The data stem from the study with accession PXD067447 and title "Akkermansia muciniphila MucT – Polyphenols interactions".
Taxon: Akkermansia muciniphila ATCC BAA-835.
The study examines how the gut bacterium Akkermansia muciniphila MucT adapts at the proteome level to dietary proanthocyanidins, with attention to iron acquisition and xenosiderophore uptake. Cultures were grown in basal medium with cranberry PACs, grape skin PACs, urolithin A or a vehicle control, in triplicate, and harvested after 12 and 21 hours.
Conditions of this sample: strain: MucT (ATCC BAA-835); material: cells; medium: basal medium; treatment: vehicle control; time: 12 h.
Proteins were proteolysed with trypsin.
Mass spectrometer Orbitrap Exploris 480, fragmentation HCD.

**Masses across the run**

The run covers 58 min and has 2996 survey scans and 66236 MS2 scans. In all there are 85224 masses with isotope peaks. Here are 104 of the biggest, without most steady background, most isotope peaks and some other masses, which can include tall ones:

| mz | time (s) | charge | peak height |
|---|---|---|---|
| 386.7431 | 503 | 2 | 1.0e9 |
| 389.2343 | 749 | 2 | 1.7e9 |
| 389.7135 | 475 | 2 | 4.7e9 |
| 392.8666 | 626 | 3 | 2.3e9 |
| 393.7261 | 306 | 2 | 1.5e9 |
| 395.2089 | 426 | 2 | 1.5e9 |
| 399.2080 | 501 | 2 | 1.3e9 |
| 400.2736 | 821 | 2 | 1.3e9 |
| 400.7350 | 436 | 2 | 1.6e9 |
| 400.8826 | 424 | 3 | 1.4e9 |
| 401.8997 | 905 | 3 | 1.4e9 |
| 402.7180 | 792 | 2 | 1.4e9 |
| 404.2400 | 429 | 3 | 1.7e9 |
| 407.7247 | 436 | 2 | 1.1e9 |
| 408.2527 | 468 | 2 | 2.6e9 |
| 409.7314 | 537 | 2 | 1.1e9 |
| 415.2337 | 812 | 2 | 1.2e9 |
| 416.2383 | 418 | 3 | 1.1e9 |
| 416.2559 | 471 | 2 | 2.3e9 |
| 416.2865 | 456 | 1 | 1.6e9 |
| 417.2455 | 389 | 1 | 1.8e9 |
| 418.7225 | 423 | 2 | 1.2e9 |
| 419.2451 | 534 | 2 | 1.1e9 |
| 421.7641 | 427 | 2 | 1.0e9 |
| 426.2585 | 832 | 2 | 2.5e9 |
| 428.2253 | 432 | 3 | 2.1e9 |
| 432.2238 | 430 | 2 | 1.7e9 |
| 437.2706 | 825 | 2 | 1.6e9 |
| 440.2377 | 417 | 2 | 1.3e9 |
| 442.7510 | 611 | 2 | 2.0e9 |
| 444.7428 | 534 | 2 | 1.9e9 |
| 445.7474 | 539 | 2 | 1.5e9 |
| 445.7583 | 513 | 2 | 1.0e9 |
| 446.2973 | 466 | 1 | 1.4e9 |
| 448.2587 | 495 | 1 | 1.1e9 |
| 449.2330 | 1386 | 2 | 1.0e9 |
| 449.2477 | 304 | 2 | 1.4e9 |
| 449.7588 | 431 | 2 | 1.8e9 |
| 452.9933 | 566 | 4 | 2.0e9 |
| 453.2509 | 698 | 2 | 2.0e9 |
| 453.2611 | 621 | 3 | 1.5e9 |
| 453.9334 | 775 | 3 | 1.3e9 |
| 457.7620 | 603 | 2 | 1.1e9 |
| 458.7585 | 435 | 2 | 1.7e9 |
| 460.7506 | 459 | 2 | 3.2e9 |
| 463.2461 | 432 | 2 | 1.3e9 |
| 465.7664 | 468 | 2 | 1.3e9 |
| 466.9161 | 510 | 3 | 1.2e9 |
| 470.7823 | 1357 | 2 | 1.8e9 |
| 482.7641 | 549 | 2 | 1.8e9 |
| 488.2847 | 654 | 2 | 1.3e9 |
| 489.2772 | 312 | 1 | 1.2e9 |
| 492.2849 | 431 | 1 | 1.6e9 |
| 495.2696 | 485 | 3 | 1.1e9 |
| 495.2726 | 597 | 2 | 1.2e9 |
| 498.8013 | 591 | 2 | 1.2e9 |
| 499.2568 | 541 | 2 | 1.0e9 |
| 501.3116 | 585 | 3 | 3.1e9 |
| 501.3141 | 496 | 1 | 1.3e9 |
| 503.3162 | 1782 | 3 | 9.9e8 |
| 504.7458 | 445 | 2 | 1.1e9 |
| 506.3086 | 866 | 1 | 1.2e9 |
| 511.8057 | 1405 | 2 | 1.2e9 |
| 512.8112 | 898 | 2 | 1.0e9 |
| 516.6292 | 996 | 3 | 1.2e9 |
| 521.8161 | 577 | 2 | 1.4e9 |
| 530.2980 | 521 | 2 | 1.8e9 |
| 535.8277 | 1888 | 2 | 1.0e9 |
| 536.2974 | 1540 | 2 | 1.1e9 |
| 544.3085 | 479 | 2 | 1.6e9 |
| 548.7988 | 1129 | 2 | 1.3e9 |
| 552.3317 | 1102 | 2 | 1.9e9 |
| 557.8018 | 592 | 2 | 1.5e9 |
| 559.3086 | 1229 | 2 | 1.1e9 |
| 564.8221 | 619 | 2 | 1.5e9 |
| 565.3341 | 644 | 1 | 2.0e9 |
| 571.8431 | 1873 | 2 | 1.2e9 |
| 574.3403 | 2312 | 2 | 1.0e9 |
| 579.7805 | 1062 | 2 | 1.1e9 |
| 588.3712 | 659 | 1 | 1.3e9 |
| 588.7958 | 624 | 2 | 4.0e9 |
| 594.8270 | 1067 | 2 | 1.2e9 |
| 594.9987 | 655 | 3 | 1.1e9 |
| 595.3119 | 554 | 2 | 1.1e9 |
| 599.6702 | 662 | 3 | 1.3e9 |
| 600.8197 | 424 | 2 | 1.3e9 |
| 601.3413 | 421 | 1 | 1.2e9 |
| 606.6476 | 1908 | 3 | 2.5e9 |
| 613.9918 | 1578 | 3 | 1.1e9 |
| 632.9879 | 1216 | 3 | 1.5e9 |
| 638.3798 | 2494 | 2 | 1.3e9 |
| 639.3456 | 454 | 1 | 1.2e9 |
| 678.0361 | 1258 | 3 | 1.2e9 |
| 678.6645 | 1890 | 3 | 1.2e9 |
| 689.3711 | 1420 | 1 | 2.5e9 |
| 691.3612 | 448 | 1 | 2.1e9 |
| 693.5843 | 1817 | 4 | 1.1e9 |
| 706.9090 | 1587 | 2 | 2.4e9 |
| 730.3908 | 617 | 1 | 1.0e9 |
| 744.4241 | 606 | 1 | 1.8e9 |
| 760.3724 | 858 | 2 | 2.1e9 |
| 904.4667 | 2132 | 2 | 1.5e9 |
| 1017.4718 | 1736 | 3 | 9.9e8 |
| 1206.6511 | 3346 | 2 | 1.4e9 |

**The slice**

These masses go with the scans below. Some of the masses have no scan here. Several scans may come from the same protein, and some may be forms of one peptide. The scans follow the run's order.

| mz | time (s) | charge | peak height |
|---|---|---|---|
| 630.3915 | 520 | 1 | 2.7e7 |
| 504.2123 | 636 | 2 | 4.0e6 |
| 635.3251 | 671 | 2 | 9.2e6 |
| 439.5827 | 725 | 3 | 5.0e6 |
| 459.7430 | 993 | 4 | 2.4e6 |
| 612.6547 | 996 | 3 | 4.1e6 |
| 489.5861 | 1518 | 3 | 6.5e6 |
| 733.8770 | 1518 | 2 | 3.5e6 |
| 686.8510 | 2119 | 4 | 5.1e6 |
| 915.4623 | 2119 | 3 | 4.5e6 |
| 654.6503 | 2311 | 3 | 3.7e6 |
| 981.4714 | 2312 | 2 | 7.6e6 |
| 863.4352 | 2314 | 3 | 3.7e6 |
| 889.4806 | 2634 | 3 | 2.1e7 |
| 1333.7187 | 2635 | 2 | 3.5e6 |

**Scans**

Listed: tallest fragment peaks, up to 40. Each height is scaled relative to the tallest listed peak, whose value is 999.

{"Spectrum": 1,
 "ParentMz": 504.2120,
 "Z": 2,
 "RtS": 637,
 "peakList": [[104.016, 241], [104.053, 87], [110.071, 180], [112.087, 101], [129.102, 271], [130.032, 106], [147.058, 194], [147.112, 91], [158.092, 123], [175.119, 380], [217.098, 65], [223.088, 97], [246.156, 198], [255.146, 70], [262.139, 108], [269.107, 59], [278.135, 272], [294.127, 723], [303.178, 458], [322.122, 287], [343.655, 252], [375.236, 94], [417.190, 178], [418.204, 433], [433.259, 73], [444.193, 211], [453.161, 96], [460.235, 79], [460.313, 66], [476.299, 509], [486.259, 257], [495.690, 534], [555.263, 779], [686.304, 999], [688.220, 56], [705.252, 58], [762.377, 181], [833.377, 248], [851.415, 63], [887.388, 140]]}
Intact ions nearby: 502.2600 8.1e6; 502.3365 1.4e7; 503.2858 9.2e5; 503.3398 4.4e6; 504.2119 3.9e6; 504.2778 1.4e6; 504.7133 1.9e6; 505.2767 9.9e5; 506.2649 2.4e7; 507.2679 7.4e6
Interpretation: C[Propionamide]FMHDAGR
Probability: 90%
Also possible: n/a
From: beta-N-acetylhexosaminidase (Amuc_1924, B2UNM1)
Annotated peaks: y6 = 686.304, y5 = 555.263, a2 = 294.127, y3 = 303.178, y4 = 418.204, y1 = 175.119, b2 = 322.122, y5++ = 278.135, y6++ = 343.655, y7 = 833.377, a1 = 147.058, imm. H = 110.071, y7++ = 417.190, y1-NH3 = 158.092, imm. R-NH3 = 112.087, b3 = 453.161, imm. M = 104.053, internal-MH = 269.107, b5 = 705.252

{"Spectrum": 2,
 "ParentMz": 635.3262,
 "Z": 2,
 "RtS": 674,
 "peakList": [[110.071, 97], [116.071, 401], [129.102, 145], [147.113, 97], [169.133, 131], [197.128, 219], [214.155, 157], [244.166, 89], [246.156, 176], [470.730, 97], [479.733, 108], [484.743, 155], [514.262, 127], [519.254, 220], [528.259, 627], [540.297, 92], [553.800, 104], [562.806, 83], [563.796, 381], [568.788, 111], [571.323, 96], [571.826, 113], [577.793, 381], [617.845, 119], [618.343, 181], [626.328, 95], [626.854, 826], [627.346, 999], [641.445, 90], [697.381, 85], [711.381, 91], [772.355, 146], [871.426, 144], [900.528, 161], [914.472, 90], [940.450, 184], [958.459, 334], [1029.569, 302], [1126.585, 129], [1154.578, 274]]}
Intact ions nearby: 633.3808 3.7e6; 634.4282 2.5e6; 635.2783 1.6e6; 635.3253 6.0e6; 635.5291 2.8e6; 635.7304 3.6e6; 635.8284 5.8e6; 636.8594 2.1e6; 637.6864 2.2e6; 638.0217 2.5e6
Interpretation: REKQDDVSPVP
Probability: 99%
Also possible: n/a
From: beta-N-acetylhexosaminidase (Amuc_1924, B2UNM1)
Annotated peaks: b9++ = 528.259, y1 = 116.071, b10++ = 577.793, b8 = 958.459, b10 = 1154.578, b9-H2O++ = 519.254, y2-H2O = 197.128, b8-H2O = 940.450, b6 = 772.355, b7 = 871.426, a10 = 1126.585, b10-H2O++ = 568.788, b8++ = 479.733, b8-H2O++ = 470.730

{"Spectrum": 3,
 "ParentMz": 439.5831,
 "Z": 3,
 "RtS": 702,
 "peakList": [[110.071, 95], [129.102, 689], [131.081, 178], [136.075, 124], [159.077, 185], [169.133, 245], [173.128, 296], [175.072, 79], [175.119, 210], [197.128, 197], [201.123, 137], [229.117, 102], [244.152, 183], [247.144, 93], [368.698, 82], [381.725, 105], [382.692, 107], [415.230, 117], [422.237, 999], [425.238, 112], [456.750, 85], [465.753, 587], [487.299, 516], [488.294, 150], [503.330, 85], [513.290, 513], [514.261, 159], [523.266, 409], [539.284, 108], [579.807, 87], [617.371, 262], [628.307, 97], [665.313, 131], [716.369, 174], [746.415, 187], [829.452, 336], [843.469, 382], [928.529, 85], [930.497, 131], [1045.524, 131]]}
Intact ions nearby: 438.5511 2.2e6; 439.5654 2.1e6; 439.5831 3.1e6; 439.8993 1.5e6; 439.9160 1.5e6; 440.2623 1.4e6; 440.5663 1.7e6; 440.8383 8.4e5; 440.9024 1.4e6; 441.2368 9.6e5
Interpretation: KYPVLNDPSKR
Probability: 99%
Also possible: n/a
From: beta-N-acetylhexosaminidase (Amuc_1924, B2UNM1)
Annotated peaks: y4 = 487.299, y9++ = 513.290, y7 = 829.452, y1 = 175.119, y4++ = 244.152, y6 = 716.369, imm. Y = 136.075, y7++ = 415.230, internal-PVLND = 539.284, y8 = 928.529
Probably mixed in: ASLDSPENSKLR, 3+, precursor 439.57. Ions: b2 = 159.077, y4 = 503.330, y5 = 617.371, y6 = 746.415, y7 = 843.469, y8 = 930.497, y9 = 1045.524

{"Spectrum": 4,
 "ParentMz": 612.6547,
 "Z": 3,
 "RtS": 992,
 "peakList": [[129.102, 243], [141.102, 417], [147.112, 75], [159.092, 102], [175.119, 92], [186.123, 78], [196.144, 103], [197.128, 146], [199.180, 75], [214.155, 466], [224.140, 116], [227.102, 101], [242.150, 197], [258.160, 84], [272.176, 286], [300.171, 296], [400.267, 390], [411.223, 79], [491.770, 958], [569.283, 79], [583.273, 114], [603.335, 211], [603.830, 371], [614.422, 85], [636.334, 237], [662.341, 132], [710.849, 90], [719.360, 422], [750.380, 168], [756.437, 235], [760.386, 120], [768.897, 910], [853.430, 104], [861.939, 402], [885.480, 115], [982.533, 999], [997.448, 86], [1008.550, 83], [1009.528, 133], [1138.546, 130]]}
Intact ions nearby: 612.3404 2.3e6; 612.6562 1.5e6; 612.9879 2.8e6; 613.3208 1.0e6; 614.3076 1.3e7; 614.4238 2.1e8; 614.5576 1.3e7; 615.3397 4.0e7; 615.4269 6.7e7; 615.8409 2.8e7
Interpretation: IWVNGKEMKNPQTYK
Probability: 99%
Also possible: n/a
From: beta-N-acetylhexosaminidase (Amuc_1924, B2UNM1)
Annotated peaks: y13++ = 768.897, y12++ = 719.360, y14++ = 861.939, b2 = 300.171, a2 = 272.176, y1-H2O = 129.102, y5 = 636.334, y6 = 750.380, y8 = 1009.528, y11++ = 662.341, y9 = 1138.546, y13-NH3++ = 760.386, y14-NH3++ = 853.430, imm. W = 159.092, y12-NH3++ = 710.849, y3 = 411.223, y1 = 147.112
Probably mixed in: QLPEGALDPKR, 2+, precursor 612.34. Ions: y1 = 175.119, b2 = 242.150, y3 = 400.267, y7 = 756.437, y8 = 885.480, y9 = 982.533

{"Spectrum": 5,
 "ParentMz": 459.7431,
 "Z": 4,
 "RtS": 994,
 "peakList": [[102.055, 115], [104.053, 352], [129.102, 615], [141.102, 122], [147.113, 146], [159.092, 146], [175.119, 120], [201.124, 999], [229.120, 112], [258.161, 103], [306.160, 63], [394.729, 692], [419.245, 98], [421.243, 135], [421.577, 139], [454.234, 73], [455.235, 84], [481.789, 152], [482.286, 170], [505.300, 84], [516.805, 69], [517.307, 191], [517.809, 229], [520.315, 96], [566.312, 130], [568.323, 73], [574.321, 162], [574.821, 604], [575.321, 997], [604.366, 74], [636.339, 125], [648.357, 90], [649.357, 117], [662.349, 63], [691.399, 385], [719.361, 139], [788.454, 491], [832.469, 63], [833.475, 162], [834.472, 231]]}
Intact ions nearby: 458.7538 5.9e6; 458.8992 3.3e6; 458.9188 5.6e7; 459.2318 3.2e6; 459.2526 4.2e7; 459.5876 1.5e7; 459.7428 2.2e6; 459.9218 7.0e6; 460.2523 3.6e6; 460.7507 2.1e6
The same neutral mass as scan 4, in a different charge state and at about the same time. Shared peaks include that scan's y1, y5, y11++ and y12++.
Interpretation: IWVNGKEMKNPQTYK
Probability: 90%
Also possible: n/a
From: beta-N-acetylhexosaminidase (Amuc_1924, B2UNM1)
Annotated peaks: y1-H2O = 129.102, imm. M = 104.053, y1 = 147.113, imm. W = 159.092, y12++ = 719.361, y5 = 636.339, imm. E = 102.055, precursor-H2O++++ = 455.235, y11++ = 662.349

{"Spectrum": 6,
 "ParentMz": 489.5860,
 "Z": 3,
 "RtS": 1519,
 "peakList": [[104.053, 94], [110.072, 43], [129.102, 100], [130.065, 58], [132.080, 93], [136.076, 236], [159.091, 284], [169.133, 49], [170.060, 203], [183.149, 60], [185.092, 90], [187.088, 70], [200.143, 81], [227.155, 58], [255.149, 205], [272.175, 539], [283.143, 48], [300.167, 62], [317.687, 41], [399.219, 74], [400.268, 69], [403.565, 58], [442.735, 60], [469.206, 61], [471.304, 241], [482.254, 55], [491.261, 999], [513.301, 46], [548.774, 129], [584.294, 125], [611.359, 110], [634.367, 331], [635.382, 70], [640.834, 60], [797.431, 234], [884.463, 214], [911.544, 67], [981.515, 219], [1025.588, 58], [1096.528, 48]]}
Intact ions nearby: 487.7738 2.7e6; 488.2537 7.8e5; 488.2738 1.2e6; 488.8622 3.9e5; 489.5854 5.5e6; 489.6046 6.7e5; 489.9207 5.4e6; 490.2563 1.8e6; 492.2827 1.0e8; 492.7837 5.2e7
Interpretation: WIADPSYYAKPR
Probability: 99%
Also possible: n/a
From: beta-N-acetylhexosaminidase (Amuc_1924, B2UNM1)
Annotated peaks: y8++ = 491.261, y2 = 272.175, y5 = 634.367, imm. W = 159.091, y4 = 471.304, imm. Y = 136.076, y6 = 797.431, y8 = 981.515, y7 = 884.463, y9++ = 548.774, y10++ = 584.294, internal-PS = 185.092, y6++ = 399.219, y3 = 400.268, b2 = 300.167, y11++ = 640.834, y7++ = 442.735, y8-H2O++ = 482.254, y5++ = 317.687

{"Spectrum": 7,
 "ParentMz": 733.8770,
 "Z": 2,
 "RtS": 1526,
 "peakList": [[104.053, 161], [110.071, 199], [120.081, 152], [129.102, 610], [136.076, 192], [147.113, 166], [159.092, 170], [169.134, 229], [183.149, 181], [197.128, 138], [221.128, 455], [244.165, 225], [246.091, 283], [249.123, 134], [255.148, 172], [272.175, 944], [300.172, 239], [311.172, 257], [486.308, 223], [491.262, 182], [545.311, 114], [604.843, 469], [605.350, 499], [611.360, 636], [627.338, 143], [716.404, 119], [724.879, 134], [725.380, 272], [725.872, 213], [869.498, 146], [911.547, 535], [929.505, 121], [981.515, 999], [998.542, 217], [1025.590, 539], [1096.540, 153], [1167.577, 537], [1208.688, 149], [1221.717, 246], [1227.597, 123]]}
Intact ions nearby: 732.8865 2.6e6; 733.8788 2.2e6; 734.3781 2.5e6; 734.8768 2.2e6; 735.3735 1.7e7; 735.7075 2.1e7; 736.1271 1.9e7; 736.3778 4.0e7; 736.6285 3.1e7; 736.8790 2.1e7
The same neutral mass as scan 6, in a different charge state and at about the same time. The peaks in common include that scan's b2, y2, y8 and y8++.
Interpretation: WIADPSYYAKPR
Probability: 90%
Also possible: n/a
From: beta-N-acetylhexosaminidase (Amuc_1924, B2UNM1)
Annotated peaks: y8 = 981.515, y2 = 272.175, y10 = 1167.577, b2 = 300.172, imm. Y = 136.076, y8++ = 491.262, y2-NH3 = 255.148, imm. W = 159.092, y9 = 1096.540, precursor-H2O++ = 724.879
Probably mixed in: MNPVNPLRPGFPK, 2+, precursor 733.90. Ions: y1 = 147.113, y2 = 244.165, b2 = 246.091, y5 = 545.311, y8 = 911.547, y9 = 1025.590, y11 = 1221.717

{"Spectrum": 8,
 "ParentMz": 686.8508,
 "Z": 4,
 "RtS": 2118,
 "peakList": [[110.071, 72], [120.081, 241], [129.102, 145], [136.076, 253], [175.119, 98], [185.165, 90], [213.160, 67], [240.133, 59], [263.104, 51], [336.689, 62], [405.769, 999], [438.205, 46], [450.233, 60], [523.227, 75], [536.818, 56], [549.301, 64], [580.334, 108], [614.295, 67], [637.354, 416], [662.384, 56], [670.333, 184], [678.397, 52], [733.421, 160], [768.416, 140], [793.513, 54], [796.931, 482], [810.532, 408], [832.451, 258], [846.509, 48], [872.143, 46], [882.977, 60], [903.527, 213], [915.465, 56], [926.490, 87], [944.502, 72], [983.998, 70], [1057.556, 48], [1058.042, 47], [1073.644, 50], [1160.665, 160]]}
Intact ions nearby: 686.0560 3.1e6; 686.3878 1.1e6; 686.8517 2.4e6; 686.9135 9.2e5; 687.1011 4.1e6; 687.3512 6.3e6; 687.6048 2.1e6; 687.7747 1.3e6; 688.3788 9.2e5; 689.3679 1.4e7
Interpretation: QKNPYFDSTAGYVNSFDPGILVRR
Probability: 99%
Also possible: n/a
From: beta-N-acetylhexosaminidase (Amuc_1924, B2UNM1)
Annotated peaks: y7++ = 405.769, y14++ = 796.931, y11++ = 637.354, y7 = 810.532, y15++ = 832.451, imm. Y = 136.076, b2-H2O++ = 120.081, y13++ = 768.416, y10++ = 580.334, y1 = 175.119, internal-LV-CO = 185.165, y17++ = 926.490, y18++ = 983.998, internal-LV = 213.160, b5-NH3 = 614.295, y16++ = 882.977, b2-NH3 = 240.133, precursor+++ = 915.465, y9++ = 536.818, y7-NH3 = 793.513, internal-FD = 263.104, b7-H2O++ = 438.205

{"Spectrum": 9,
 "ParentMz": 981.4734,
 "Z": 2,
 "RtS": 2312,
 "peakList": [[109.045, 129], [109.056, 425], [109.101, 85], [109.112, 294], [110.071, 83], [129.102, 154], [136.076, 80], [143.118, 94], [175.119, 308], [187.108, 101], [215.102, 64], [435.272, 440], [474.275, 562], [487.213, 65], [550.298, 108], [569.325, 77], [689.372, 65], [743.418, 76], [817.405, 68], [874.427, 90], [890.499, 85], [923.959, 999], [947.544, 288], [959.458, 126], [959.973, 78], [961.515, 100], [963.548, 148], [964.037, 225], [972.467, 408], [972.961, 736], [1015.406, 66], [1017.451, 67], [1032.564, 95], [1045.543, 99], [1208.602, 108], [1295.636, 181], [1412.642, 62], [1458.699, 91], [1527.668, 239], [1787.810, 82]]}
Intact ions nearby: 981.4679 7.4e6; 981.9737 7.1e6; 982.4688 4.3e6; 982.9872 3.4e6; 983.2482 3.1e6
Interpretation: DVNGTYSYDQIRDLFR
Probability: 99%
Also possible: n/a
From: beta-N-acetylhexosaminidase (Amuc_1924, B2UNM1)
Annotated peaks: y15++ = 923.959, precursor-NH3++ = 972.961, y3 = 435.272, precursor-H2O++ = 972.467, y1 = 175.119, y7 = 947.544, b13 = 1527.668, y10-NH3 = 1295.636, y9-NH3 = 1208.602, y4 = 550.298, a2 = 187.108, y8-NH3 = 1045.543, y11-NH3 = 1458.699, y14++ = 874.427, b15 = 1787.810, imm. Y = 136.076, y13++ = 817.405, b9 = 1015.406, y5-NH3 = 689.372, b5 = 487.213, b2 = 215.102, b12 = 1412.642

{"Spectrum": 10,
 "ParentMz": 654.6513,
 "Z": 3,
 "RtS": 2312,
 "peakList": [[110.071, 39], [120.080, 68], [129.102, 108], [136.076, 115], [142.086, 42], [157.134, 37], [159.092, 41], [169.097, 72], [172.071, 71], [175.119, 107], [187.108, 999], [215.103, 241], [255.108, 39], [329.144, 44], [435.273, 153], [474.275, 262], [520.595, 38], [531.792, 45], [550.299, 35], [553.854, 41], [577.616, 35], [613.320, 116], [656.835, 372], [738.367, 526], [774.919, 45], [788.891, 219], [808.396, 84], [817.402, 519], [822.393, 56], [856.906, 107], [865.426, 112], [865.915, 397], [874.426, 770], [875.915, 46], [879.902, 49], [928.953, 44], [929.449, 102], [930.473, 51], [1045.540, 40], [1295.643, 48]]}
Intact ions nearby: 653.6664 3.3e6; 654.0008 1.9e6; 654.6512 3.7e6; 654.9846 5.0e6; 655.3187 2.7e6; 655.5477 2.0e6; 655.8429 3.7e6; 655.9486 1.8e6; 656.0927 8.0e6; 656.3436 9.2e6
Same neutral mass as scan 9, in a different charge state and at about the same time. Shared peaks include that scan's b2, y1, y3, y4, y13++ and y14++.
Interpretation: DVNGTYSYDQIRDLFR
Probability: 99%
Also possible: n/a
From: beta-N-acetylhexosaminidase (Amuc_1924, B2UNM1)
Annotated peaks: a2 = 187.108, y14++ = 874.426, y11++ = 738.367, y13++ = 817.402, y14-NH3++ = 865.915, y10++ = 656.835, y7++ = 474.275, b2 = 215.103, y12++ = 788.891, y3 = 435.273, y9++ = 613.320, imm. Y = 136.076, y14-H2O++ = 865.426, y1 = 175.119, y13-H2O++ = 808.396, internal-NG = 172.071, imm. F = 120.080, y10-NH3 = 1295.643, y8++ = 531.792, b3 = 329.144, y8-NH3 = 1045.540, y4 = 550.299

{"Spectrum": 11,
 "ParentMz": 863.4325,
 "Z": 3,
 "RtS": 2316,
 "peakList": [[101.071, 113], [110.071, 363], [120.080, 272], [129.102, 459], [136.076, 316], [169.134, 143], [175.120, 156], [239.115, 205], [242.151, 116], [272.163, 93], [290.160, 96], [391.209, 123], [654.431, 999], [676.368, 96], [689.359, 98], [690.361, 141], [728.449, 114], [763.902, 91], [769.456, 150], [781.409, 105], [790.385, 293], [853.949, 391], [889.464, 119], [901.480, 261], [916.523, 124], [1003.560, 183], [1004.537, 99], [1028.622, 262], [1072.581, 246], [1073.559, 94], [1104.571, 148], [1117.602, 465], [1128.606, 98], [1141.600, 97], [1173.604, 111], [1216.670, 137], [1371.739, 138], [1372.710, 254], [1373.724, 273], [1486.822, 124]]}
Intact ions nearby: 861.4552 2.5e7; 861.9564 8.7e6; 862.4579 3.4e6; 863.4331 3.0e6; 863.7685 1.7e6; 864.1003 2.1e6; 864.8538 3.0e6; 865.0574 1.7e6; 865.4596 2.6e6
Interpretation: QKNPYFDSTAGYVNSFDPGILVR
Probability: 90%
Also possible: n/a
From: beta-N-acetylhexosaminidase (Amuc_1924, B2UNM1)
Annotated peaks: y6 = 654.431, y10 = 1117.602, imm. Y = 136.076, b2-H2O++ = 120.080, y9 = 1003.560, y1 = 175.120, y7 = 769.456, y11 = 1216.670, y8 = 916.523, a1 = 101.071

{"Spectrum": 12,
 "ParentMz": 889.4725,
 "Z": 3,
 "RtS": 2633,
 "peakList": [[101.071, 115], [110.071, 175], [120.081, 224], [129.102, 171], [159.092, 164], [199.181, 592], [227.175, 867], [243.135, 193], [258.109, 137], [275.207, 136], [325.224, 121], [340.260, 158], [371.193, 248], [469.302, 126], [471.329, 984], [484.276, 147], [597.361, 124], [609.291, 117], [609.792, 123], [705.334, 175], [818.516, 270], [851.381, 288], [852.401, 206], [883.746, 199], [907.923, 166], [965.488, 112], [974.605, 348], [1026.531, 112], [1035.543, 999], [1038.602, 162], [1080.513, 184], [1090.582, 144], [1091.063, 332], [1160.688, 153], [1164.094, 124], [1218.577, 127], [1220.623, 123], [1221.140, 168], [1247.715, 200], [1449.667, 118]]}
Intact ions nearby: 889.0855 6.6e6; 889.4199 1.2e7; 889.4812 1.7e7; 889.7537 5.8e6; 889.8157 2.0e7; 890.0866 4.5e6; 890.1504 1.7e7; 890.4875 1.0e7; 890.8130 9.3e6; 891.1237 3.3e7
Interpretation: ILIEQPYTGEFQSWGVSFIPVKK
Probability: 90%
Also possible: n/a
From: beta-N-acetylhexosaminidase (Amuc_1924, B2UNM1)
Annotated peaks: y18++ = 1035.543, y4 = 471.329, b2 = 227.175, a2 = 199.181, y9 = 974.605, y19-NH3++ = 1091.063, y7 = 818.516, internal-IEQ = 371.193, imm. F = 120.081, y11 = 1247.715, internal-IE = 243.135, y1-H2O = 129.102, imm. W = 159.092, b3 = 340.260, y10 = 1160.688, internal-LIEQ = 484.276, internal-EQ = 258.109, y2 = 275.207, b4 = 469.302, y20++ = 1164.094, b5 = 597.361, y21++ = 1220.623, internal-PVK = 325.224, imm. Q = 101.071, y18-H2O++ = 1026.531
Probably mixed in: RLDENTSEENFLHDLFGMTPGSR, 3+, precursor 889.08. Ions: y7 = 705.334, y8 = 852.401, y9 = 965.488, y10 = 1080.513

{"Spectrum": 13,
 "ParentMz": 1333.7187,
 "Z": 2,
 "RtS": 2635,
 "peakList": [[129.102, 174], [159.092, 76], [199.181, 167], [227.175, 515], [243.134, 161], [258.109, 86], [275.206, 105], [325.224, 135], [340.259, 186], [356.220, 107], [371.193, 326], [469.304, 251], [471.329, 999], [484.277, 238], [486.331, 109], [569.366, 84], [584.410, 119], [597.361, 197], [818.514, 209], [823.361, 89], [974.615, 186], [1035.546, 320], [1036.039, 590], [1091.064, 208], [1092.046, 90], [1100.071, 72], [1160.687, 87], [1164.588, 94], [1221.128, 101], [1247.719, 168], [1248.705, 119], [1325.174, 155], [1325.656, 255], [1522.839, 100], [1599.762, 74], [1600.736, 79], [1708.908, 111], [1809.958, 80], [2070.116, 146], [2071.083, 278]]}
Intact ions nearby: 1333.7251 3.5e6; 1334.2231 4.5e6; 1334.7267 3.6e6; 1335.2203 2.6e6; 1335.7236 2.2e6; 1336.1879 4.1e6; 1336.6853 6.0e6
Same neutral mass as scan 12, at another charge and at about the same time. Shared peaks include that scan's b5, y2, y4, y7, y9, y10, y11 and y18++.
Interpretation: ILIEQPYTGEFQSWGVSFIPVKK
Probability: 99%
Also possible: n/a
From: beta-N-acetylhexosaminidase (Amuc_1924, B2UNM1)
Annotated peaks: y4 = 471.329, y18++ 13C = 1036.039, b2 = 227.175, internal-IEQ = 371.193, y18++ = 1035.546, b4 = 469.304, internal-LIEQ = 484.277, y7 = 818.514, y19-NH3++ = 1091.064, b5 = 597.361, b3 = 340.259, y9 = 974.615, y1-H2O = 129.102, y11 = 1247.719, a2 = 199.181, internal-IE = 243.134, internal-PVK = 325.224, y5 = 584.410, y15 = 1708.908, internal-LIE = 356.220, y2 = 275.206, y13 = 1522.839, y10 = 1160.687, internal-EQ = 258.109, a5 = 569.366, y16 = 1809.958, imm. W = 159.092

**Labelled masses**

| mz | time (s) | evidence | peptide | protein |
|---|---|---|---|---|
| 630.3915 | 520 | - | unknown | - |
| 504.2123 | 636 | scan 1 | C[Propionamide]FMHDAGR | beta-N-acetylhexosaminidase (B2UNM1) |
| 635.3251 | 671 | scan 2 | REKQDDVSPVP | beta-N-acetylhexosaminidase (B2UNM1) |
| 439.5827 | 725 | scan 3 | KYPVLNDPSKR | beta-N-acetylhexosaminidase (B2UNM1) |
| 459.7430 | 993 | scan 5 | IWVNGKEMKNPQTYK | beta-N-acetylhexosaminidase (B2UNM1) |
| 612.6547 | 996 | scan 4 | IWVNGKEMKNPQTYK | beta-N-acetylhexosaminidase (B2UNM1) |
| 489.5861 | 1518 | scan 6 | WIADPSYYAKPR | beta-N-acetylhexosaminidase (B2UNM1) |
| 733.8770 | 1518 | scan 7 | WIADPSYYAKPR | beta-N-acetylhexosaminidase (B2UNM1) |
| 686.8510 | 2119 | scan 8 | QKNPYFDSTAGYVNSFDPGILVRR | beta-N-acetylhexosaminidase (B2UNM1) |
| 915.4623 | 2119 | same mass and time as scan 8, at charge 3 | QKNPYFDSTAGYVNSFDPGILVRR | beta-N-acetylhexosaminidase (B2UNM1) |
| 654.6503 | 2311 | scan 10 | DVNGTYSYDQIRDLFR | beta-N-acetylhexosaminidase (B2UNM1) |
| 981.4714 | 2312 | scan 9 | DVNGTYSYDQIRDLFR | beta-N-acetylhexosaminidase (B2UNM1) |
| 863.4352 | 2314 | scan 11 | QKNPYFDSTAGYVNSFDPGILVR | beta-N-acetylhexosaminidase (B2UNM1) |
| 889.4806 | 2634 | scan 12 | ILIEQPYTGEFQSWGVSFIPVKK | beta-N-acetylhexosaminidase (B2UNM1) |
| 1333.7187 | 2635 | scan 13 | ILIEQPYTGEFQSWGVSFIPVKK | beta-N-acetylhexosaminidase (B2UNM1) |

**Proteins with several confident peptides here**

- Scans 1, 2, 3, 4, 5, 6, 7, 8, 9, 10, 11, 12 and 13: 9 peptides of beta-N-acetylhexosaminidase (Amuc_1924, B2UNM1). These scans cover residues 128-135, 174-184, 189-204, 326-349, 557-571, 615-637 and 642-664 of its 664 residues.